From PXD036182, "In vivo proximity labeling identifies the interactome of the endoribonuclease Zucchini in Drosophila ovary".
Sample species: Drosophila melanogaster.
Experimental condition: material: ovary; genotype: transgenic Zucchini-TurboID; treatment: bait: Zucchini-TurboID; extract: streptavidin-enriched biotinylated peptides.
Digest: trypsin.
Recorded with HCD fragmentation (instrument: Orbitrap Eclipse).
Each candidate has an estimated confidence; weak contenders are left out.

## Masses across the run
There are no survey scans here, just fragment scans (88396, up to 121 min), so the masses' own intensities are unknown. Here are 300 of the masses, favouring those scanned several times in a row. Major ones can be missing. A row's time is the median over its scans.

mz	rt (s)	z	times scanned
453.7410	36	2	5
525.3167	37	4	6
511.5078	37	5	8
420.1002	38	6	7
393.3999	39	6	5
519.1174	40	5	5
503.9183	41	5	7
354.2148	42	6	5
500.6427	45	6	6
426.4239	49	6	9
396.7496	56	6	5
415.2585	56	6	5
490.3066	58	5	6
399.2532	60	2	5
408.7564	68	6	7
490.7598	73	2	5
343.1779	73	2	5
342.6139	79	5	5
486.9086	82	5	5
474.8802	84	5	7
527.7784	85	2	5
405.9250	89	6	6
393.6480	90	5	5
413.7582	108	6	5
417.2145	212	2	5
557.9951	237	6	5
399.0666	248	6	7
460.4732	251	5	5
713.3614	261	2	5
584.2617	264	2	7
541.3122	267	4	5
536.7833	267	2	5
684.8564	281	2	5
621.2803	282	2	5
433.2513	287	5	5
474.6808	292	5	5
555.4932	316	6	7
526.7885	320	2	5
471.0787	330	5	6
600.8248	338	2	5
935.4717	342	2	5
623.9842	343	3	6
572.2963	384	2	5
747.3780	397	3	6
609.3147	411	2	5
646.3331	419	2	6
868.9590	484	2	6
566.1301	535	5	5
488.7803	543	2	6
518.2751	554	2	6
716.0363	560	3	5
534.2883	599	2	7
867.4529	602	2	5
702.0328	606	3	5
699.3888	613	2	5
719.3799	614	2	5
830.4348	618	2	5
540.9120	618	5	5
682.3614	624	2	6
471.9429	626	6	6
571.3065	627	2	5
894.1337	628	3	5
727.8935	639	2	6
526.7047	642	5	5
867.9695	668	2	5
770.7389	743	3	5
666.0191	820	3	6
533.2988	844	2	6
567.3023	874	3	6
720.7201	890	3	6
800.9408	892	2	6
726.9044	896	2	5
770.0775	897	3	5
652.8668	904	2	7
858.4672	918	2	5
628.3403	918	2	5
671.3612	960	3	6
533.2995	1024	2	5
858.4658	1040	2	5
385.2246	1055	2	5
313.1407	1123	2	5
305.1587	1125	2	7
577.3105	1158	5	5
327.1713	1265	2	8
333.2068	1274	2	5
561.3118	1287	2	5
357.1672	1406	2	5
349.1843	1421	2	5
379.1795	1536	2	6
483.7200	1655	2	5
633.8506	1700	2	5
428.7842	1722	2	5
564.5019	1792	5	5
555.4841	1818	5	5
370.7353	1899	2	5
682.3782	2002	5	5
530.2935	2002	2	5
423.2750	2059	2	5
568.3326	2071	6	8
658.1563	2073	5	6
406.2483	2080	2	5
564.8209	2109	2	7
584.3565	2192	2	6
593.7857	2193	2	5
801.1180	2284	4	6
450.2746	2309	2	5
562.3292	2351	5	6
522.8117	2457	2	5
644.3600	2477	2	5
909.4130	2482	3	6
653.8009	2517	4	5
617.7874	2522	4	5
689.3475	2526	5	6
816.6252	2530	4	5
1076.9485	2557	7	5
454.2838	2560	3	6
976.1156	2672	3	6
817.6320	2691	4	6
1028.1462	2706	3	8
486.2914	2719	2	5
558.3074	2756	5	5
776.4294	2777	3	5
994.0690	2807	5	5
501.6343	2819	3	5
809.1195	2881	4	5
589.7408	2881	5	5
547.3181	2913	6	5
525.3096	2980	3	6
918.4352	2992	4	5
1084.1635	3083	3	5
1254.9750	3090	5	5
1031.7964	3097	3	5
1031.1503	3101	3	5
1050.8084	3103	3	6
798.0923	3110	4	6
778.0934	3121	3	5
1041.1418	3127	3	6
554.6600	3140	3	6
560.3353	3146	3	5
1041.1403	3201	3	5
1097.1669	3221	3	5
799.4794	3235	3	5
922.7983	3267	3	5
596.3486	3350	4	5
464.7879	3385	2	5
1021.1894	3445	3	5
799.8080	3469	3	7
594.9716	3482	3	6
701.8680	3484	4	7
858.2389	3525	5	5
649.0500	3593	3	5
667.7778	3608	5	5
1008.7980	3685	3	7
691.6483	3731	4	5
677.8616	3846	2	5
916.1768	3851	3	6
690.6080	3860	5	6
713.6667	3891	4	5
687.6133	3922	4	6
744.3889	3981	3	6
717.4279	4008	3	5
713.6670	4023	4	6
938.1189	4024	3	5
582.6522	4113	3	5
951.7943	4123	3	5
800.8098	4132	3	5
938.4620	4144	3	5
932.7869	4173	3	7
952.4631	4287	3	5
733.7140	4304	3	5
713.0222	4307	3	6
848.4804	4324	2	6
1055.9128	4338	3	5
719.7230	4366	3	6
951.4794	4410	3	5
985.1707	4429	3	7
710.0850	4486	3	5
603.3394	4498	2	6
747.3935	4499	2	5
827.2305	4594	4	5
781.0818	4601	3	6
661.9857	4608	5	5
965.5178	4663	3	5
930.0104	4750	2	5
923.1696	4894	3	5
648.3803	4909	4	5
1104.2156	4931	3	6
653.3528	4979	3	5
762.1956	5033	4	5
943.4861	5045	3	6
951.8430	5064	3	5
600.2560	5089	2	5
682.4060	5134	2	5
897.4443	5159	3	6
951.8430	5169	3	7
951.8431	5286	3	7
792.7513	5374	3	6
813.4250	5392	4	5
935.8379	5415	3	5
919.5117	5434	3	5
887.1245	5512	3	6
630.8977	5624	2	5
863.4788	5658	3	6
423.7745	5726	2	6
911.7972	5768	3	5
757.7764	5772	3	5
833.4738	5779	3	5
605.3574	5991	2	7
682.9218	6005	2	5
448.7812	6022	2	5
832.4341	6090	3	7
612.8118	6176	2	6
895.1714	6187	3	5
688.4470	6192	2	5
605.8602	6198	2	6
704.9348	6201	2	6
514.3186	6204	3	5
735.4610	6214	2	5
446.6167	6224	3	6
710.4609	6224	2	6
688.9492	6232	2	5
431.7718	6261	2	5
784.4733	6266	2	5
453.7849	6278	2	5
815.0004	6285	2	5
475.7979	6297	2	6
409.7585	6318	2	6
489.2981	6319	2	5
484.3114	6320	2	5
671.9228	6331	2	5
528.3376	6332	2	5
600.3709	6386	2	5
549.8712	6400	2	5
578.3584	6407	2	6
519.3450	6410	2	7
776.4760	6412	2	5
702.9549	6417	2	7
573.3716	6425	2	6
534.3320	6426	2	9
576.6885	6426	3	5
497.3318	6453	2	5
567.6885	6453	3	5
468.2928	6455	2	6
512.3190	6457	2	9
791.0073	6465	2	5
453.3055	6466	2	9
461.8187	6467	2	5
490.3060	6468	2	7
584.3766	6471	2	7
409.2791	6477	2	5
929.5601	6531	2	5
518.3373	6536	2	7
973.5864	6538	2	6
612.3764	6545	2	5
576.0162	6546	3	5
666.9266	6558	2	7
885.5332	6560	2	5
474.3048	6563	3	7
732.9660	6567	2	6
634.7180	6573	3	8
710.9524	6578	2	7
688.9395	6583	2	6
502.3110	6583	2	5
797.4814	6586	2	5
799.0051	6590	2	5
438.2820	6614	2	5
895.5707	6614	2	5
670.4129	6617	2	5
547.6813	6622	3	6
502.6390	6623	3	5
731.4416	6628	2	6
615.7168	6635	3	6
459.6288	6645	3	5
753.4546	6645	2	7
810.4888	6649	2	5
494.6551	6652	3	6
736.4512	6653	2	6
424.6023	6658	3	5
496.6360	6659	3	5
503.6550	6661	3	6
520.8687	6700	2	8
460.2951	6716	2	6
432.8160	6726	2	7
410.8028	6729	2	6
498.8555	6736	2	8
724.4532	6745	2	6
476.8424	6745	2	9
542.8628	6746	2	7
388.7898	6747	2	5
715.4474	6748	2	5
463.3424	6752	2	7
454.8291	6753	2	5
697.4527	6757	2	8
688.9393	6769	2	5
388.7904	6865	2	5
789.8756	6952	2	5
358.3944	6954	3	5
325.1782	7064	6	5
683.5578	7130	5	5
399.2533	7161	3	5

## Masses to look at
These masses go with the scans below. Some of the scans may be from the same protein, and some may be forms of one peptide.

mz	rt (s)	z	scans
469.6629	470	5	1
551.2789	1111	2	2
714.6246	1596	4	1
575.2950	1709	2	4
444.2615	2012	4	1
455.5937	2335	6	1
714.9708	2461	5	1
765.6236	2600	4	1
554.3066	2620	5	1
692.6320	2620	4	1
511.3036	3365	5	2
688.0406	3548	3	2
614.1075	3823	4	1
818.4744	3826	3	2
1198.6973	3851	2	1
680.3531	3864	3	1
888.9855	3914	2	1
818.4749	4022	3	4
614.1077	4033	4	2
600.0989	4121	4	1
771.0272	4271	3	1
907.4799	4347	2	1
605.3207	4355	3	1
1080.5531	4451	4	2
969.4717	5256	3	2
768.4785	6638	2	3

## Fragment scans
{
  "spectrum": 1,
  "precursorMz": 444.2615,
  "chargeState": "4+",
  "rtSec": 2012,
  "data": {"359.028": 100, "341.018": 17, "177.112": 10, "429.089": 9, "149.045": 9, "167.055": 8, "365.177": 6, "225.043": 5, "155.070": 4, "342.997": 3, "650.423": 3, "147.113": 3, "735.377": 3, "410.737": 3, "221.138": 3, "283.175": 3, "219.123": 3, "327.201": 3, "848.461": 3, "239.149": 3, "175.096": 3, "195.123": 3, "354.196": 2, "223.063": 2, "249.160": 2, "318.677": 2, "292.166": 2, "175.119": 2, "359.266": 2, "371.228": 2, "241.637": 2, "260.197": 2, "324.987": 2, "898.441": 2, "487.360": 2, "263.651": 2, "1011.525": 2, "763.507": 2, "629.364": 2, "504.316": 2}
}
Annotated peaks: 650.423 y5; 147.113 y1; 735.377 b6; 848.461 b7; 359.266 y3; 260.197 y2; 487.360 y4; 1011.525 b8; 763.507 y6
Best match: RKESYAIYIYKVLK
Confidence in the match: 90%
Other possibilities: none

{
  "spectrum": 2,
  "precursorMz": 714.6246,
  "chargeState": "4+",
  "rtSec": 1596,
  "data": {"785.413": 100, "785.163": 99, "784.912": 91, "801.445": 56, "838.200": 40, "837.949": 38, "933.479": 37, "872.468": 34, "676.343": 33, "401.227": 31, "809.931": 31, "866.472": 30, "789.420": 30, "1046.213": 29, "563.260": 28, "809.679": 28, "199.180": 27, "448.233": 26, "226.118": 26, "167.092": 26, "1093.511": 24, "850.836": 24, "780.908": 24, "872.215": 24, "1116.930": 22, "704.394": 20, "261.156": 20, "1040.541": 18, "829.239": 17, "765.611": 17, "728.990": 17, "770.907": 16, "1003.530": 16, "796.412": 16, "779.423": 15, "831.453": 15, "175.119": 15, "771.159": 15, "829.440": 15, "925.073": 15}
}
Annotated peaks: 933.479 y8; 676.343 y5; 789.420 y6; 563.260 y4; 199.180 a2; 448.233 y3; 1093.511 y9; 175.119 y1
Best match: ILNEKVTTDRTTVYKC(+57.02)GSLIDLC(+57.02)R
Confidence in the match: 90%
Other possibilities: none

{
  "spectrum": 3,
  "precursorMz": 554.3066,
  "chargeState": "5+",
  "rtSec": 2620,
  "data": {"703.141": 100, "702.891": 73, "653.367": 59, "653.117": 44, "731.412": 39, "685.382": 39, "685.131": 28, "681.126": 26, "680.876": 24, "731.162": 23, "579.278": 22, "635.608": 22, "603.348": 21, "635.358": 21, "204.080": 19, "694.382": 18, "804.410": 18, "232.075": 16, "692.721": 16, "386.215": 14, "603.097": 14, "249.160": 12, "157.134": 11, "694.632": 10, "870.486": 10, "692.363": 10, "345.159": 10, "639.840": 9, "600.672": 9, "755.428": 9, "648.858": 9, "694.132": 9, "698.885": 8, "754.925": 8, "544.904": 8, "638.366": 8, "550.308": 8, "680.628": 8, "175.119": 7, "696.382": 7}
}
Annotated peaks: 579.278 b5; 804.410 y8; 692.721 y18+++; 692.363 b6; 639.840 y12-H2O++; 600.672 y16+++; 755.428 y14++ isotope; 754.925 y14++; 638.366 y17+++; 696.382 y13-H2O++
Best match: KESYAIYIYKVLKQVHPDTGISSK
Confidence in the match: 90%
Other possibilities: none

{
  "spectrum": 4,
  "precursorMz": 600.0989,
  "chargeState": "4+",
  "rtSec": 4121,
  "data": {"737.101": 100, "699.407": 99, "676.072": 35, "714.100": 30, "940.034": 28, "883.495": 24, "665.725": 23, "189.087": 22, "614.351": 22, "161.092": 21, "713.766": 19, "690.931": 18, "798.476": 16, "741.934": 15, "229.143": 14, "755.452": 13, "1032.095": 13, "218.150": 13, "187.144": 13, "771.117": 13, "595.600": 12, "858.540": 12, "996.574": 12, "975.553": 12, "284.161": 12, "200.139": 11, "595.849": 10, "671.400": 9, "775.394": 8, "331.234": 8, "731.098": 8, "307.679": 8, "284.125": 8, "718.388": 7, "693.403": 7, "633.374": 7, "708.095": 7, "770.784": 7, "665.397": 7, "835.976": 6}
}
Annotated peaks: 737.101 y20+++; 699.407 y19+++; 665.725 y18+++; 189.087 b2; 614.351 y6; 161.092 a2; 690.931 y13++; 755.452 y14++; 218.150 y2; 771.117 y21+++ isotope; 595.600 prec-H2O++++; 284.161 b3-H2O; 200.139 y2-H2O; 595.849 prec-H2O++++ isotope; 775.394 b7; 331.234 y3; 307.679 y6++; 284.125 int(PGE); 770.784 y21+++; 835.976 b15++
Best match: STITSREIQ(+0.98)TAVRLLLPGELAK
Confidence in the match: 98%
Other possibilities: none

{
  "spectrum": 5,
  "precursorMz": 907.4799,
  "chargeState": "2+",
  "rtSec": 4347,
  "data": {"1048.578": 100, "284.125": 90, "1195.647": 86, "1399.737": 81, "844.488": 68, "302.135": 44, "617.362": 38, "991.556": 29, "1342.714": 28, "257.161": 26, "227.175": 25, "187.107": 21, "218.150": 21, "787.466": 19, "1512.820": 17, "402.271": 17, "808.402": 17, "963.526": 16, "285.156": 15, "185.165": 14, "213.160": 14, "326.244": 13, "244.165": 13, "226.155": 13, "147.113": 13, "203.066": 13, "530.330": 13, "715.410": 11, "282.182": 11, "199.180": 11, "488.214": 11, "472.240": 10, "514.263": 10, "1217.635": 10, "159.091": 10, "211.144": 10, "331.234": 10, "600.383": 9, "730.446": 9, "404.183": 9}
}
Annotated peaks: 1048.578 y11; 284.125 b3-H2O; 1195.647 y12; 1399.737 y14; 844.488 y9; 302.135 b3; 617.362 y6; 991.556 y10; 1342.714 y13; 187.107 int(SV); 218.150 y2; 787.466 y8; 1512.820 y15; 402.271 y4; 185.165 int(VI-CO); 213.160 int(VI); 147.113 y1; 203.066 b2; 530.330 y5; 472.240 b5; 331.234 y3; 730.446 y7
Best match: DSVIGFFGFGGISQAIAK
Confidence in the match: 99%
Other possibilities: none

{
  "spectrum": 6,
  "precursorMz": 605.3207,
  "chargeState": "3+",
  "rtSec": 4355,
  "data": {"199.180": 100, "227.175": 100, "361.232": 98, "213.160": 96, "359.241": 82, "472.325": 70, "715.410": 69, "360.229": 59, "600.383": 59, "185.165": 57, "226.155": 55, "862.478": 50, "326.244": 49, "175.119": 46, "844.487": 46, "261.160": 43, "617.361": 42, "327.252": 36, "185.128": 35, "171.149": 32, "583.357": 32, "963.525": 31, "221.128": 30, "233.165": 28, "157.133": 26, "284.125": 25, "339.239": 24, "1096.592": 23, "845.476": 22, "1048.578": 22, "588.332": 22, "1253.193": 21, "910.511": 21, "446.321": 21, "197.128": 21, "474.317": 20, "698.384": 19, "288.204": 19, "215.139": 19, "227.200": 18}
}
Same neutral mass as scan 5, at another charge and at about the same time. Shared peaks include that scan's y6, y9 and y11.
Annotated peaks: 844.487 y9; 617.361 y6; 284.125 b3-H2O; 1048.578 y11
Best match: DSVIGFFGFGGISQAIAK
Confidence in the match: 60%
Other possibilities: none

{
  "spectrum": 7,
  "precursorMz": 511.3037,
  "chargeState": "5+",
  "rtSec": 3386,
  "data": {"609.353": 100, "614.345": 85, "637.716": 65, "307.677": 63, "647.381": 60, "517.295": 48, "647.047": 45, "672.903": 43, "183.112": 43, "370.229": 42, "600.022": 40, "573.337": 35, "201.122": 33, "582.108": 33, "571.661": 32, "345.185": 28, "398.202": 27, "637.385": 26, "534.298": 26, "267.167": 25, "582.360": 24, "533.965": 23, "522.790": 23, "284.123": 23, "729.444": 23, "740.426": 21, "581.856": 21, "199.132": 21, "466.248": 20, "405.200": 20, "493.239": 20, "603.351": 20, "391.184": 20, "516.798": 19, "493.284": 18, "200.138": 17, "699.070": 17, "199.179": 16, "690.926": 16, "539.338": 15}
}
Compared with scan 4, the neutral mass is about 155.12 Da heavier. Recurring here: scan 4's y6, y6++ and y13++.
Annotated peaks: 609.353 b16+++; 614.345 y6; 307.677 y6++; 647.381 b17+++ isotope; 517.295 y5; 647.047 b17+++; 201.122 y2-NH3; 571.661 b15+++; 345.185 b3; 534.298 b14+++ isotope; 533.965 b14+++; 522.790 b9++; 284.123 int(PGE); 466.248 b8++; 200.138 y2-H2O; 699.070 y19+++; 690.926 y13++
Best match: RSTITSREIQTAVRLLLPGELAK
Confidence in the match: 90%
Other possibilities: none

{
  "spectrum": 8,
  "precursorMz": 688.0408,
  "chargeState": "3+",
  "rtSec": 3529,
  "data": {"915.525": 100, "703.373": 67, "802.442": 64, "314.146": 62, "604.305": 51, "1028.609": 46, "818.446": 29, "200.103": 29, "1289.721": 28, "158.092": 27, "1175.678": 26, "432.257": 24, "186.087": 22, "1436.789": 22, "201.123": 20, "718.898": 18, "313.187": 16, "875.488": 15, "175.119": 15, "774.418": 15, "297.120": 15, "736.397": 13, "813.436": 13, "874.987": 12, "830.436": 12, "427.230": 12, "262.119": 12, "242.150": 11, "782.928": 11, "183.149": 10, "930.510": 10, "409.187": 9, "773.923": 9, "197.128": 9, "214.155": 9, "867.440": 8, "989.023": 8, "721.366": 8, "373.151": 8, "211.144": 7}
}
Annotated peaks: 915.525 y8; 703.373 y6; 802.442 y7; 314.146 b3; 604.305 y5; 1028.609 y9; 818.446 y14++; 200.103 int(AQ); 1289.721 y11; 158.092 a2; 1175.678 y10; 432.257 y3; 186.087 b2; 1436.789 y12; 718.898 y12++; 313.187 int(AQL); 875.488 y15++ isotope; 175.119 y1; 774.418 y13-NH3++; 297.120 b3-NH3; 874.987 y15++; 427.230 b4; 262.119 int(FN); 242.150 int(QL); 782.928 y13++; 930.510 y16-NH3++; 409.187 int(FNF); 773.923 y13-H2O++; 214.155 int(QL-CO)
Best match: NAQLAQFNFILVVGDKER
Confidence in the match: 99%
Other possibilities: none

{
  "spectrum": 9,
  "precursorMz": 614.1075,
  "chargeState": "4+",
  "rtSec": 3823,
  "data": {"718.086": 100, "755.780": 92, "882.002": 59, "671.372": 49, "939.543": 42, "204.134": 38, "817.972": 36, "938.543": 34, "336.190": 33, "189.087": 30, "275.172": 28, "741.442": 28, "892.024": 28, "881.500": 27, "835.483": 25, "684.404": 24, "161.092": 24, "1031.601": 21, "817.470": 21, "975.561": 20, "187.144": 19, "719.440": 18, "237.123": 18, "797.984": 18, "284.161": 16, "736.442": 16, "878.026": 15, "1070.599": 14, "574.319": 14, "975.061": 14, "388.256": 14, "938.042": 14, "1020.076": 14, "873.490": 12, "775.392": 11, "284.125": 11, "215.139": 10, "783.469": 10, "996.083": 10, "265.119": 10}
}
Annotated peaks: none
Best match: none found

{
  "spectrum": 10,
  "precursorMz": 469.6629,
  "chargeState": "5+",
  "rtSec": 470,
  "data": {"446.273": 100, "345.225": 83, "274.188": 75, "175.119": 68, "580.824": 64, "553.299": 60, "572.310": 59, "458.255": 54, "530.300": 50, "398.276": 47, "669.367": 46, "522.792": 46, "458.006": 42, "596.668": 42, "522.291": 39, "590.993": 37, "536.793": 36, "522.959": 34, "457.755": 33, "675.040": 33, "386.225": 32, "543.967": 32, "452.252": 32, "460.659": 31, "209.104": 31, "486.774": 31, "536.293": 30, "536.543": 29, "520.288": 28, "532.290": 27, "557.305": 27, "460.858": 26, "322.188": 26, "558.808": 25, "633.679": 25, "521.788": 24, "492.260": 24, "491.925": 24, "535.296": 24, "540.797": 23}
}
Annotated peaks: 446.273 y4; 345.225 y3; 274.188 y2; 175.119 y1; 580.824 y10++; 553.299 b14+++; 572.310 y10-NH3++; 458.255 b12+++; 530.300 y9++; 590.993 b15+++; 536.793 b9++ isotope; 675.040 y17+++; 209.104 int(AH); 536.293 b9++; 557.305 y5-NH3; 322.188 b3; 633.679 b16+++; 521.788 y9-NH3++
Best match: LAHYNKRSTITSREIQTAVR
Confidence in the match: 99%
Other possibilities: none

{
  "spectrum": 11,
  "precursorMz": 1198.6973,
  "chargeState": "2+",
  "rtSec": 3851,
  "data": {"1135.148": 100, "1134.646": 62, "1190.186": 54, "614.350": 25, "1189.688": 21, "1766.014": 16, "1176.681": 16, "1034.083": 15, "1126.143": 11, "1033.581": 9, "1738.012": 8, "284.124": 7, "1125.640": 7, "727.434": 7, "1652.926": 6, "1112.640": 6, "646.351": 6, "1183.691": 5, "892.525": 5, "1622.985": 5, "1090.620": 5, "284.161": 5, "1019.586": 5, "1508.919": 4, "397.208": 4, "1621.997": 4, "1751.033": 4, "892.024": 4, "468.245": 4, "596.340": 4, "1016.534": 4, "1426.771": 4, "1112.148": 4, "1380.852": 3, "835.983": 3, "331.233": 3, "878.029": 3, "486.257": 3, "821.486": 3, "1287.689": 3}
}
Annotated peaks: 1190.186 prec-NH3++; 614.350 y6; 1189.688 prec-H2O++; 1766.014 b16-NH3; 1034.083 b19++ isotope; 1126.143 b21++ isotope; 1033.581 b19++; 284.124 int(PGE); 1125.640 b21++; 727.434 y7; 1652.926 b15-NH3; 646.351 b6; 892.525 b16++ isotope; 284.161 b3-H2O; 1508.919 y14; 397.208 int(LPGE); 1621.997 y15; 1751.033 y16; 892.024 b16++; 468.245 int(PGELA); 596.340 y6-H2O; 1016.534 b9; 1426.771 b13-NH3; 1380.852 y13; 331.233 y3; 1287.689 b12
Best match: STITSREIQTAVRLLLPGELAK
Confidence in the match: 90%
Other possibilities: none

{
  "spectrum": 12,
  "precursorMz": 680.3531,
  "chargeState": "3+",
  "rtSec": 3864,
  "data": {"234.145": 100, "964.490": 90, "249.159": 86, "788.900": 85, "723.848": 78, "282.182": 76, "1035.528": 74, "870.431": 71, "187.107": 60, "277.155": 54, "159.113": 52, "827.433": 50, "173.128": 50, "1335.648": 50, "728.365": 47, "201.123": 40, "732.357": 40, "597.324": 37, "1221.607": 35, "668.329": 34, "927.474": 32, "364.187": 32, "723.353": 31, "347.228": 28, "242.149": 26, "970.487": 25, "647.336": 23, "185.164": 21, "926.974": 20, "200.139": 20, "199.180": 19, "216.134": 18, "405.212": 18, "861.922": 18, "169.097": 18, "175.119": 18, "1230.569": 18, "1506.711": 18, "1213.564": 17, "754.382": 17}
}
Annotated peaks: 234.145 y2; 964.490 y8; 249.159 int(IY-CO); 788.900 y13++; 723.848 y12-NH3++; 282.182 b3-H2O; 1035.528 y9; 870.431 y14++; 187.107 b2; 277.155 int(IY); 159.113 a2; 827.433 y7; 173.128 int(SI-CO); 1335.648 y11; 728.365 y6; 201.123 int(SI); 732.357 y12++; 597.324 y5; 1221.607 y10; 668.329 y11++; 927.474 y15++ isotope; 364.187 int(SIY); 723.353 y12-H2O++; 347.228 y3; 242.149 int(LQ); 970.487 y16++; 647.336 b11-H2O++; 926.974 y15++; 216.134 y2-H2O; 405.212 y7-H2O++; 861.922 y14-NH3++; 169.097 b2-H2O
Best match: VSIYLQNWAHVMSYISK
Confidence in the match: 99%
Other possibilities: none

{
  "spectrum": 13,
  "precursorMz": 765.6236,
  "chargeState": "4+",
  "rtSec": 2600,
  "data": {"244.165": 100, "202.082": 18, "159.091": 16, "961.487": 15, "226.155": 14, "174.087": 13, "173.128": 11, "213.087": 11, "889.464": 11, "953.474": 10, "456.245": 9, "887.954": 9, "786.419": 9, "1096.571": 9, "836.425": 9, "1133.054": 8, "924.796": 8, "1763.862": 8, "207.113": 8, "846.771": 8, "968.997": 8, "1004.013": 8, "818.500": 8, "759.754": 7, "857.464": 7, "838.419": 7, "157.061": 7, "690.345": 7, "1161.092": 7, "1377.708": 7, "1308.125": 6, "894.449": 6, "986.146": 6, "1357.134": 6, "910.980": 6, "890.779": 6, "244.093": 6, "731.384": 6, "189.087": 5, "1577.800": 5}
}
Annotated peaks: 244.165 y2; 202.082 b2; 159.091 immonium W; 226.155 y2-H2O; 174.087 a2; 213.087 int(PD); 953.474 y25+++; 456.245 y4; 1096.571 y20++; 836.425 y22+++; 1004.013 y18++; 690.345 y6; 1161.092 y21++; 910.980 y16++; 890.779 y23+++; 731.384 y20+++; 189.087 int(ST)
Best match: NSSTYWEGKADAETLQRVYGISFPDPK
Confidence in the match: 90%
Other possibilities: none

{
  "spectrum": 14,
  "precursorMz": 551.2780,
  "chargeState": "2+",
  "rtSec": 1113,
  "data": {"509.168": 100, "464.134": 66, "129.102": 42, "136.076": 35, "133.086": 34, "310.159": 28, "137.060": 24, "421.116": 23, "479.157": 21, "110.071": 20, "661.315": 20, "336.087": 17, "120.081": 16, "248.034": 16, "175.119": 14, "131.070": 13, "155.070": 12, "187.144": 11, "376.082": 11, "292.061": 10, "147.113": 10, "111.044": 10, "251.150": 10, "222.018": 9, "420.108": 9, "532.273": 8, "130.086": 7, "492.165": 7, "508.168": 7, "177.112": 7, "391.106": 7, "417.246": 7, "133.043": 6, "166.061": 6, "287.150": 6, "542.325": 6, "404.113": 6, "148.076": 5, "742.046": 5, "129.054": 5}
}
Annotated peaks: none
Best match: unknown

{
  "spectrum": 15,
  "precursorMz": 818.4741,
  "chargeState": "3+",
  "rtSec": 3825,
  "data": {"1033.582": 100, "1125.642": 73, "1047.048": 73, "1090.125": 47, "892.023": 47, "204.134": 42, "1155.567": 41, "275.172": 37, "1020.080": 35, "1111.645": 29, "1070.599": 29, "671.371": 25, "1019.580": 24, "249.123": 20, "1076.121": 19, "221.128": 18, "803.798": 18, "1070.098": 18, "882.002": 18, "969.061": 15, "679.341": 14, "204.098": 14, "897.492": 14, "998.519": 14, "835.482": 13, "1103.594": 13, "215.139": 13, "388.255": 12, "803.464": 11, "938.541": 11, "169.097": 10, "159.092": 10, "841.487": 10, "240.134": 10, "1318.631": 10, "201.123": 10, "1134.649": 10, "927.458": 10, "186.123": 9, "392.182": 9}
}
Annotated peaks: none
Best match: no peptide assigned

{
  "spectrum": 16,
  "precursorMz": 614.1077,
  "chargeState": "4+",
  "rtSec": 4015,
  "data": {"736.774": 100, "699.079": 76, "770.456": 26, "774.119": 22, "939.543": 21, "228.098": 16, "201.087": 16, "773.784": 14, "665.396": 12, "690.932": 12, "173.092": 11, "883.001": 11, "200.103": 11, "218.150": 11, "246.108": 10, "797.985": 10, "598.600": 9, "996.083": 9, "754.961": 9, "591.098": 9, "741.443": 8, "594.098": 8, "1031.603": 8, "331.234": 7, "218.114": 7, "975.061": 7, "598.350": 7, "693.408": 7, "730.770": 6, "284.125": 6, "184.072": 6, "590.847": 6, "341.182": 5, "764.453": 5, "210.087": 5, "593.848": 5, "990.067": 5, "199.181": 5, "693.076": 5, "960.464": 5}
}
Annotated peaks: 736.774 y20+++; 699.079 y19+++; 770.456 y21+++; 228.098 b2-H2O; 690.932 y13++; 173.092 int(TA); 218.150 y2; 246.108 b2; 754.961 y14++; 331.234 y3; 218.114 a2; 284.125 int(PGE); 341.182 b3-H2O
Best match: (+57.02)-STITSREIQTAVRLLLPGELAK
Confidence in the match: 40%
Other possibilities: none

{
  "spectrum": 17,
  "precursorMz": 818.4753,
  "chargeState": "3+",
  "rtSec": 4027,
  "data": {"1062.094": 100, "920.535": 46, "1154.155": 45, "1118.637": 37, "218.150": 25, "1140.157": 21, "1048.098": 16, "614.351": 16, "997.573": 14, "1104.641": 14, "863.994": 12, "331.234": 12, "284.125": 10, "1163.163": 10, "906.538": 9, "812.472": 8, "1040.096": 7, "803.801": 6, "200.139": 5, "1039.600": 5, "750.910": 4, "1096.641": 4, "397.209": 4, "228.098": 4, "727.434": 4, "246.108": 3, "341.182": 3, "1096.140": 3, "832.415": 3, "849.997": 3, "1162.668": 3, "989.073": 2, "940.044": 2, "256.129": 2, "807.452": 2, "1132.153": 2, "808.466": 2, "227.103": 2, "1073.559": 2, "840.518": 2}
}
Relative to scan 11, this peptide measures about 57.02 Da heavier. The peaks in common include that scan's y3, y6 and y7. Moved by the same mass, divided by the ion's charge: scan 11's b9 to 1073.559, b16++ to 920.535, b19++ to 1062.094, b21++ to 1154.155.
Annotated peaks: 1062.094 b19++; 920.535 b16++; 1154.155 b21++; 1118.637 b20++; 218.150 y2; 614.351 y6; 997.573 b18++; 863.994 b15++; 331.234 y3; 284.125 int(PGE); 812.472 prec-H2O+++; 1040.096 y19-NH3++ isotope; 200.139 y2-H2O; 1039.600 y19-NH3++; 750.910 b13++; 1096.641 y20-NH3++ isotope; 397.209 int(LPGE); 228.098 b2-H2O; 727.434 y7; 246.108 b2; 341.182 b3-H2O; 1096.140 y20-NH3++; 832.415 b7; 807.452 b14++; 1073.559 b9; 840.518 y8
Best match: (+57.02)-STITSREIQTAVRLLLPGELAK
Confidence in the match: 65%
Other possibilities: none

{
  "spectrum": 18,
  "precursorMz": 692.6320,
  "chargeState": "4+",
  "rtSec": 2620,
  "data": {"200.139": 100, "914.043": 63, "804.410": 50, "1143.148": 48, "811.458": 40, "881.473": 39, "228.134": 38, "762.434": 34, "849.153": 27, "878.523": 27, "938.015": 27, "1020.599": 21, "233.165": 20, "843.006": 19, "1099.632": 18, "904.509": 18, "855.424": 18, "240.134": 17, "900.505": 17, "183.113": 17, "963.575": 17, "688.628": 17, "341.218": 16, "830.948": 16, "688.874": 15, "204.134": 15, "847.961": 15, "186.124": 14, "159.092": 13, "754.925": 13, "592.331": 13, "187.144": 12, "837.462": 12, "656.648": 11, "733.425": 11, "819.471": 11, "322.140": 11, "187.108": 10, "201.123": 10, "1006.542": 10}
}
Annotated peaks: 804.410 y8; 855.424 b7; 240.134 b2-H2O; 900.505 y16++; 754.925 y14++; 592.331 y6; 837.462 y22+++
Best match: KESYAIYIYKVLKQVHPDTGISSK
Confidence in the match: 90%
Other possibilities: none

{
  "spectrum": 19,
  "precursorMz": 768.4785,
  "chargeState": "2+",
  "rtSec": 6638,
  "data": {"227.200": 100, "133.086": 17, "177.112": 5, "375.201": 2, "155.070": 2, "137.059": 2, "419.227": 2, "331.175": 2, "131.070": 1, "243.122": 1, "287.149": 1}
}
Annotated peaks: none
Best match: not identified

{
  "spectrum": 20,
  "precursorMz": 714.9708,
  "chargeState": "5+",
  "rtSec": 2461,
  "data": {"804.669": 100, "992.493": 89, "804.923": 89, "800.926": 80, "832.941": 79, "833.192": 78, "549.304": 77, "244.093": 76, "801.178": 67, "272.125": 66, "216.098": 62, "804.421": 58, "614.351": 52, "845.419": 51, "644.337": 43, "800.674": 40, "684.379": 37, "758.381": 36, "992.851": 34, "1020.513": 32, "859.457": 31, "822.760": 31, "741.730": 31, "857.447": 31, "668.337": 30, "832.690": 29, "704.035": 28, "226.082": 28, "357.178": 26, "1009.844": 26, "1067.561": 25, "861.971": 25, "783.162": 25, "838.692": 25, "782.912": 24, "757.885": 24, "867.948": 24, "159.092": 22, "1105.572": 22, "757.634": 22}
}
Annotated peaks: 992.493 y8; 244.093 b2; 216.098 a2; 614.351 y5; 845.419 y7; 822.760 b22+++; 226.082 b2-H2O; 357.178 b3; 1105.572 y9
Best match: NELSGALTGLTRVRRFQQDDAHIFC(+57.02)APEQIK
Confidence in the match: 60%
Other possibilities: none

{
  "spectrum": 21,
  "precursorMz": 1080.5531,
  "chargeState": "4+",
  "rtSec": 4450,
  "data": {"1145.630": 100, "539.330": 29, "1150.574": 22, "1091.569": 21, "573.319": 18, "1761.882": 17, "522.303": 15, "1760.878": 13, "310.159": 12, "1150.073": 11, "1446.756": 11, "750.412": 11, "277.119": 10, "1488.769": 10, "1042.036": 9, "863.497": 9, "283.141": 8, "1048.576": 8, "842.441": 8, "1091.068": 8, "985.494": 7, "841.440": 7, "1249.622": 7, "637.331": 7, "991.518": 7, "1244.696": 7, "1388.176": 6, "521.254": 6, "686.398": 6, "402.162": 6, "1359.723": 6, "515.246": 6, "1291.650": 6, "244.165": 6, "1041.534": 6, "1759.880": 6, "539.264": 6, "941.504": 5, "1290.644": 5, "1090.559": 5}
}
Annotated peaks: 1145.630 y10; 573.319 y10++; 522.303 y4; 1446.756 y13; 750.412 y6; 277.119 int(EF); 1042.036 b18++ isotope; 863.497 y7; 283.141 int(PGQ); 1048.576 y9; 1091.068 b19++; 1249.622 b22++; 637.331 y5; 1244.696 y11; 1388.176 y25-NH3++; 1359.723 y12; 1041.534 b18++
Best match: LSPNTQKC(+57.02)LKEDIQANQLVMGEFEVSDVPGQIIDYIAR
Confidence in the match: 90%
Other possibilities: none

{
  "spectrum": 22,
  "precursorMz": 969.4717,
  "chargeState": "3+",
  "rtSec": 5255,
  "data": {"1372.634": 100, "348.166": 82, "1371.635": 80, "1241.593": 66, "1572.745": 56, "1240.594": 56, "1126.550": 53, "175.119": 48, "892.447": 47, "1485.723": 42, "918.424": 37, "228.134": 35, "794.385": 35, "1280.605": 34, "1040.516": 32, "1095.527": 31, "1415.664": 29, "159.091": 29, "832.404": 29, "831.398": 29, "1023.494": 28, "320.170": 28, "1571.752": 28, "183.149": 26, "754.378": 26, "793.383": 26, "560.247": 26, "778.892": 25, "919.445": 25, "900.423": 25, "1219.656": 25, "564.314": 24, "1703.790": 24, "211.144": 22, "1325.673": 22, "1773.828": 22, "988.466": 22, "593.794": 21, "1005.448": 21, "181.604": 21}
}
Annotated peaks: 1372.634 y11 isotope; 348.166 b3; 1371.635 y11; 1241.593 y10 isotope; 1240.594 y10; 1126.550 y9; 175.119 y1; 892.447 y7; 918.424 b9; 832.404 b8 isotope; 831.398 b8; 320.170 a3; 1571.752 y13; 793.383 y6; 560.247 b5; 900.423 b9-H2O; 564.314 y4; 1773.828 y15; 593.794 b12-H2O++
Best match: (-17.03)-QVHPDTGISSKAMSIMNSFVNDIFER
Confidence in the match: 90%
Other possibilities: none

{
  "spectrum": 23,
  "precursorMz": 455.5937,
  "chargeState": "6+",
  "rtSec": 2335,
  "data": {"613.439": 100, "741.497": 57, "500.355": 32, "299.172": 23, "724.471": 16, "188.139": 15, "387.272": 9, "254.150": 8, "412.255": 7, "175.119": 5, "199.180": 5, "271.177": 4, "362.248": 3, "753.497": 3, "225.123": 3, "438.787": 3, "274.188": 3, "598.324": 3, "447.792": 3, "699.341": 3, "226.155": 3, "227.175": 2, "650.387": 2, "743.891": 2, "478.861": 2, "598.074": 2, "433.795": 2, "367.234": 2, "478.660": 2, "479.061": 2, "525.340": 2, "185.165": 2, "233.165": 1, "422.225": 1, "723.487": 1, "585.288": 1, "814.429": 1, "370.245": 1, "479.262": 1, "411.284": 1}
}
Annotated peaks: 199.180 a2; 227.175 b2; 743.891 y14++; 422.225 y4; 585.288 y5; 814.429 y7
Best match: LLLPGELAKHAVSEGTKAVTKYTSSK
Confidence in the match: 60%
Other possibilities: none

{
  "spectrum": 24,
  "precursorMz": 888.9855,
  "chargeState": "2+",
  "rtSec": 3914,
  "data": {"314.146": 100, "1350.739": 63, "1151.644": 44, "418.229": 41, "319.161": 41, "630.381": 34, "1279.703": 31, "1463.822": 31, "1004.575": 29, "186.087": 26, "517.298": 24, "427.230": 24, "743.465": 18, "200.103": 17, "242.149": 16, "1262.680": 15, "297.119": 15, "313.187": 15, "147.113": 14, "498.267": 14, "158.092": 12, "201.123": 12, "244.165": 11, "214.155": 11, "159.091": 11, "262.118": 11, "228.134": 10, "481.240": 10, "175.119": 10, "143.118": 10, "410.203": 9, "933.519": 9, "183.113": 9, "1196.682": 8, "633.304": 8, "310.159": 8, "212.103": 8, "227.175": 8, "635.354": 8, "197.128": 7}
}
Against scan 8, the neutral mass is about 285.14 Da lighter. Recurring here: scan 8's b2, b3 and b4. Shifted by that mass: scan 8's y3 to 147.113 (y1 here), y5 to 319.161 (y3 here), y6 to 418.229 (y4 here), y7 to 517.298 (y5 here), y8 to 630.381 (y6 here).
Annotated peaks: 314.146 b3; 1350.739 y12; 1151.644 y10; 418.229 y4; 319.161 y3; 630.381 y6; 1279.703 y11; 1463.822 y13; 1004.575 y9; 186.087 b2; 517.298 y5; 427.230 b4; 743.465 y7; 200.103 int(AQ); 242.149 int(QL); 1262.680 y11-NH3; 297.119 b3-NH3; 313.187 int(AQL); 147.113 y1; 498.267 b5; 158.092 a2; 214.155 int(QL-CO); 262.118 int(FN); 481.240 b5-NH3; 410.203 b4-NH3; 227.175 int(IL)
Best match: NAQLAQFNFILVVGDK
Confidence in the match: 99%
Other possibilities: none

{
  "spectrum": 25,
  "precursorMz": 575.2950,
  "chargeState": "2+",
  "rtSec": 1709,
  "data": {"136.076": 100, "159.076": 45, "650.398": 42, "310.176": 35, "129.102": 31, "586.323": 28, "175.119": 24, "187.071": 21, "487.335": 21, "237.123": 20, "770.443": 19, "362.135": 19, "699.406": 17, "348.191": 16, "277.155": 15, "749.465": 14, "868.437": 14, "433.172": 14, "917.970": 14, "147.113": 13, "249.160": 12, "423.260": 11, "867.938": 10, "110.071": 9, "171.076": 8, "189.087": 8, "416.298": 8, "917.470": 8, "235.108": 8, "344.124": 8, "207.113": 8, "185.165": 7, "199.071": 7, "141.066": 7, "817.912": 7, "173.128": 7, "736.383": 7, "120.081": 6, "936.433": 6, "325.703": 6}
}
Annotated peaks: 136.076 immonium Y; 310.176 y2; 129.102 y1-H2O; 586.323 y4; 770.443 y6; 362.135 b3-H2O; 699.406 y5; 348.191 int(YAI); 433.172 b4-H2O; 147.113 y1; 423.260 y3; 189.087 a2; 199.071 b2-H2O
Best match: ESYAIYIYK
Confidence in the match: 99%
Other possibilities: none

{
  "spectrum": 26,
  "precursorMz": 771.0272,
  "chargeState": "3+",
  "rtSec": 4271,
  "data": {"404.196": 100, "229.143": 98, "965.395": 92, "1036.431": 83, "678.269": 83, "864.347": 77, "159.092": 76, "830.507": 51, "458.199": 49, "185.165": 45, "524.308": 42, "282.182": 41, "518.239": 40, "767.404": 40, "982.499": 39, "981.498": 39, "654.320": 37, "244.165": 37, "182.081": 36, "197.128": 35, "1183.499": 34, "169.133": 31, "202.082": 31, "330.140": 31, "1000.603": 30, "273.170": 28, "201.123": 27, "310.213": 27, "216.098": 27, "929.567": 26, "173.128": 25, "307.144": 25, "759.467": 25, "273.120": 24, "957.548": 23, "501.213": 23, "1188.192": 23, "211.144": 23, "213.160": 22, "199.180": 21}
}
Annotated peaks: 404.196 y3; 965.395 y7; 1036.431 y8; 678.269 y5; 864.347 y6; 159.092 immonium W; 458.199 b4; 185.165 int(VI-CO); 524.308 int(PVIVD); 518.239 y4; 767.404 b7; 982.499 b9 isotope; 981.498 b9; 654.320 b6; 197.128 int(PV); 1183.499 y9; 169.133 int(PV-CO); 202.082 b2; 330.140 b3; 310.213 int(PVI); 216.098 int(SQ); 307.144 y2; 501.213 y4-NH3; 213.160 int(VI)
Best match: NSQQPVIVDFFATWC(+57.02)NPC(+57.02)K
Confidence in the match: 99%
Other possibilities: none

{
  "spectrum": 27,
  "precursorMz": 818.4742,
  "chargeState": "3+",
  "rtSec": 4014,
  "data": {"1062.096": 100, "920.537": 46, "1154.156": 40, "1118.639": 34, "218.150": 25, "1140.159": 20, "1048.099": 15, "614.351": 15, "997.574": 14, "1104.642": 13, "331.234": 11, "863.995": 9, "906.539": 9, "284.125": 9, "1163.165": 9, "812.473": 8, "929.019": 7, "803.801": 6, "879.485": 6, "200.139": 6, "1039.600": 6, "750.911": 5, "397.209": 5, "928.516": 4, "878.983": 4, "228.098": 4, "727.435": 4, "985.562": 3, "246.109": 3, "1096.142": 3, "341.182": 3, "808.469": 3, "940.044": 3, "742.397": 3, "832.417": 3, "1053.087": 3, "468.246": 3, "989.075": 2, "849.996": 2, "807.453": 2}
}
Against scan 11, the neutral mass is about 57.02 Da heavier. Recurring here: that scan's y3, y6 and y7. Shifted by that mass, divided by the ion's charge: that scan's b16++ to 920.537, b19++ to 1062.096, b21++ to 1154.156.
Annotated peaks: 1062.096 b19++; 920.537 b16++; 1154.156 b21++; 1118.639 b20++; 218.150 y2; 614.351 y6; 997.574 b18++; 331.234 y3; 863.995 b15++; 284.125 int(PGE); 812.473 prec-H2O+++; 200.139 y2-H2O; 1039.600 y19-NH3++; 750.911 b13++; 397.209 int(LPGE); 228.098 b2-H2O; 727.435 y7; 246.109 b2; 1096.142 y20-NH3++; 341.182 b3-H2O; 742.397 b13-NH3++; 832.417 b7; 1053.087 b19-H2O++; 468.246 int(PGELA); 807.453 b14++
Best match: (+57.02)-STITSREIQTAVRLLLPGELAK
Confidence in the match: 65%
Other possibilities: none

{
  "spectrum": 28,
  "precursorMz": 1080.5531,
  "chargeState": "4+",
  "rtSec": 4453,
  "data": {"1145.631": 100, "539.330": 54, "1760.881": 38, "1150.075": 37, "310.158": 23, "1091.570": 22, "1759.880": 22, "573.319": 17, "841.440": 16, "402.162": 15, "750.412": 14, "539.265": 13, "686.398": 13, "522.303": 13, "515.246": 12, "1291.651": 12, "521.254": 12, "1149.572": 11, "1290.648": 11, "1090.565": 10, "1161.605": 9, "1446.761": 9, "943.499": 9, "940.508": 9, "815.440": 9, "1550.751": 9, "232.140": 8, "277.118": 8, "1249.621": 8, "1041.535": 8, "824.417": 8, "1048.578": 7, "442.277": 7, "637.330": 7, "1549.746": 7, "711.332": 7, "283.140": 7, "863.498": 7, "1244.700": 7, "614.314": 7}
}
Same precursor as scan 21 and at about the same time. Recurring here: scan 21's y5, y6, y7, y9, y10, y10++, y11 and y13.
Annotated peaks: 1145.631 y10; 573.319 y10++; 750.412 y6; 522.303 y4; 1446.761 y13; 1249.621 b22++; 1041.535 b18++; 1048.578 y9; 637.330 y5; 283.140 int(PGQ); 863.498 y7; 1244.700 y11; 614.314 b16+++
Best match: LSPNTQKC(+57.02)LKEDIQANQLVMGEFEVSDVPGQIIDYIAR
Confidence in the match: 90%
Other possibilities: none

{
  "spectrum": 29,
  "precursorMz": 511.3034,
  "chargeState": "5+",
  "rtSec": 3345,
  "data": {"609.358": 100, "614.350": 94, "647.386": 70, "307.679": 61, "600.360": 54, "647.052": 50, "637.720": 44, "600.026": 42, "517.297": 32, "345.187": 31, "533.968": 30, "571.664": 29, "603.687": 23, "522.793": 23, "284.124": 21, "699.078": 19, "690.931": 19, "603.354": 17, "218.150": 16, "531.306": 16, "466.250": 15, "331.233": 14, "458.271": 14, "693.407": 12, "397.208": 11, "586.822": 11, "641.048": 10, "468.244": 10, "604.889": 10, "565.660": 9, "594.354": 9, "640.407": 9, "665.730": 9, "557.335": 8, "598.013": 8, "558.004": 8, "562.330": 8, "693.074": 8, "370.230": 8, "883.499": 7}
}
The same precursor as scan 7. Shared peaks include that scan's b15+++, b16+++, b17+++, y5, y6, y6++, y13++ and y19+++.
Annotated peaks: 609.358 b16+++; 614.350 y6; 647.386 b17+++ isotope; 307.679 y6++; 647.052 b17+++; 517.297 y5; 345.187 b3; 533.968 b14+++; 571.664 b15+++; 522.793 b9++; 284.124 int(PGE); 699.078 y19+++; 690.931 y13++; 218.150 y2; 466.250 b8++; 331.233 y3; 458.271 b4; 397.208 int(LPGE); 586.822 b10++; 468.244 int(PGELA); 604.889 y11++; 640.407 y12++
Best match: RSTITSREIQTAVRLLLPGELAK
Confidence in the match: 99%
Other possibilities: none

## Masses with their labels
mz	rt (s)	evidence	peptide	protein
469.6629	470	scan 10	LAHYNKRSTITSREIQTAVR	His2B
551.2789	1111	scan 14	unassigned	-
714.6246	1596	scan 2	ILNEKVTTDRTTVYKC(+57.02)GSLIDLC(+57.02)R	ThrRS
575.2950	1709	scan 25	ESYAIYIYK	His2B
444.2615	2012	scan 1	RKESYAIYIYKVLK	His2B
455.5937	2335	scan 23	LLLPGELAKHAVSEGTKAVTKYTSSK (uncertain)	His2B, if the peptide is right
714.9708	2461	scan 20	NELSGALTGLTRVRRFQQDDAHIFC(+57.02)APEQIK (uncertain)	ThrRS, if the peptide is right
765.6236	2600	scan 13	NSSTYWEGKADAETLQRVYGISFPDPK	ThrRS
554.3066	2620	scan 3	KESYAIYIYKVLKQVHPDTGISSK	His2B
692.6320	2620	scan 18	KESYAIYIYKVLKQVHPDTGISSK	His2B
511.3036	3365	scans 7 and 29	RSTITSREIQTAVRLLLPGELAK	His2B
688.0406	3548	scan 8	NAQLAQFNFILVVGDKER	ThrRS
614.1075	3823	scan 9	unassigned	-
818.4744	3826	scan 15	unassigned	-
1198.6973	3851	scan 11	STITSREIQTAVRLLLPGELAK	His2B
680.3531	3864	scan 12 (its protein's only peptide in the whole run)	VSIYLQNWAHVMSYISK	CSN1b (rests on one peptide)
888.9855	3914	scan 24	NAQLAQFNFILVVGDK	ThrRS
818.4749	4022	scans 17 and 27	(+57.02)-STITSREIQTAVRLLLPGELAK (uncertain)	His2B, if the peptide is right
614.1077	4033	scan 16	(+57.02)-STITSREIQTAVRLLLPGELAK (only a guess)	His2B, if the peptide is right
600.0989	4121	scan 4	STITSREIQ(+0.98)TAVRLLLPGELAK	His2B
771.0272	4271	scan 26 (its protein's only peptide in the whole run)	NSQQPVIVDFFATWC(+57.02)NPC(+57.02)K	GEO01508p1 (Q9W022) (rests on one peptide)
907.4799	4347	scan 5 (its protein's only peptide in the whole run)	DSVIGFFGFGGISQAIAK	Glyoxylate reductase/hydroxypyruvate reductase (Q9VII9) (rests on one peptide)
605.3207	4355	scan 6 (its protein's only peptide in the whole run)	DSVIGFFGFGGISQAIAK (uncertain)	Glyoxylate reductase/hydroxypyruvate reductase (Q9VII9), if the peptide is right (rests on one peptide)
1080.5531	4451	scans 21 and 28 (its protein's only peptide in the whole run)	LSPNTQKC(+57.02)LKEDIQANQLVMGEFEVSDVPGQIIDYIAR	bai (rests on one peptide)
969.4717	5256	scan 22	(-17.03)-QVHPDTGISSKAMSIMNSFVNDIFER	His2B
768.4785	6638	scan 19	unassigned	-

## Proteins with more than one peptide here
- Scans 1, 3, 4, 7, 10, 11, 18, 22, 25 and 29: 7 peptides of Histone H2B (His2B, P02283). These scans cover residues 31-70 and 78-106 of its 123 residues. Scans 16, 17, 23 and 27 may belong here too.
- Scans 2, 8, 13 and 24: 4 peptides of threonine--tRNA ligase (ThrRS, Q9VKB0). These scans cover residues 265-288, 306-332 and 689-706 of its 747 residues. Scan 20 may belong here too.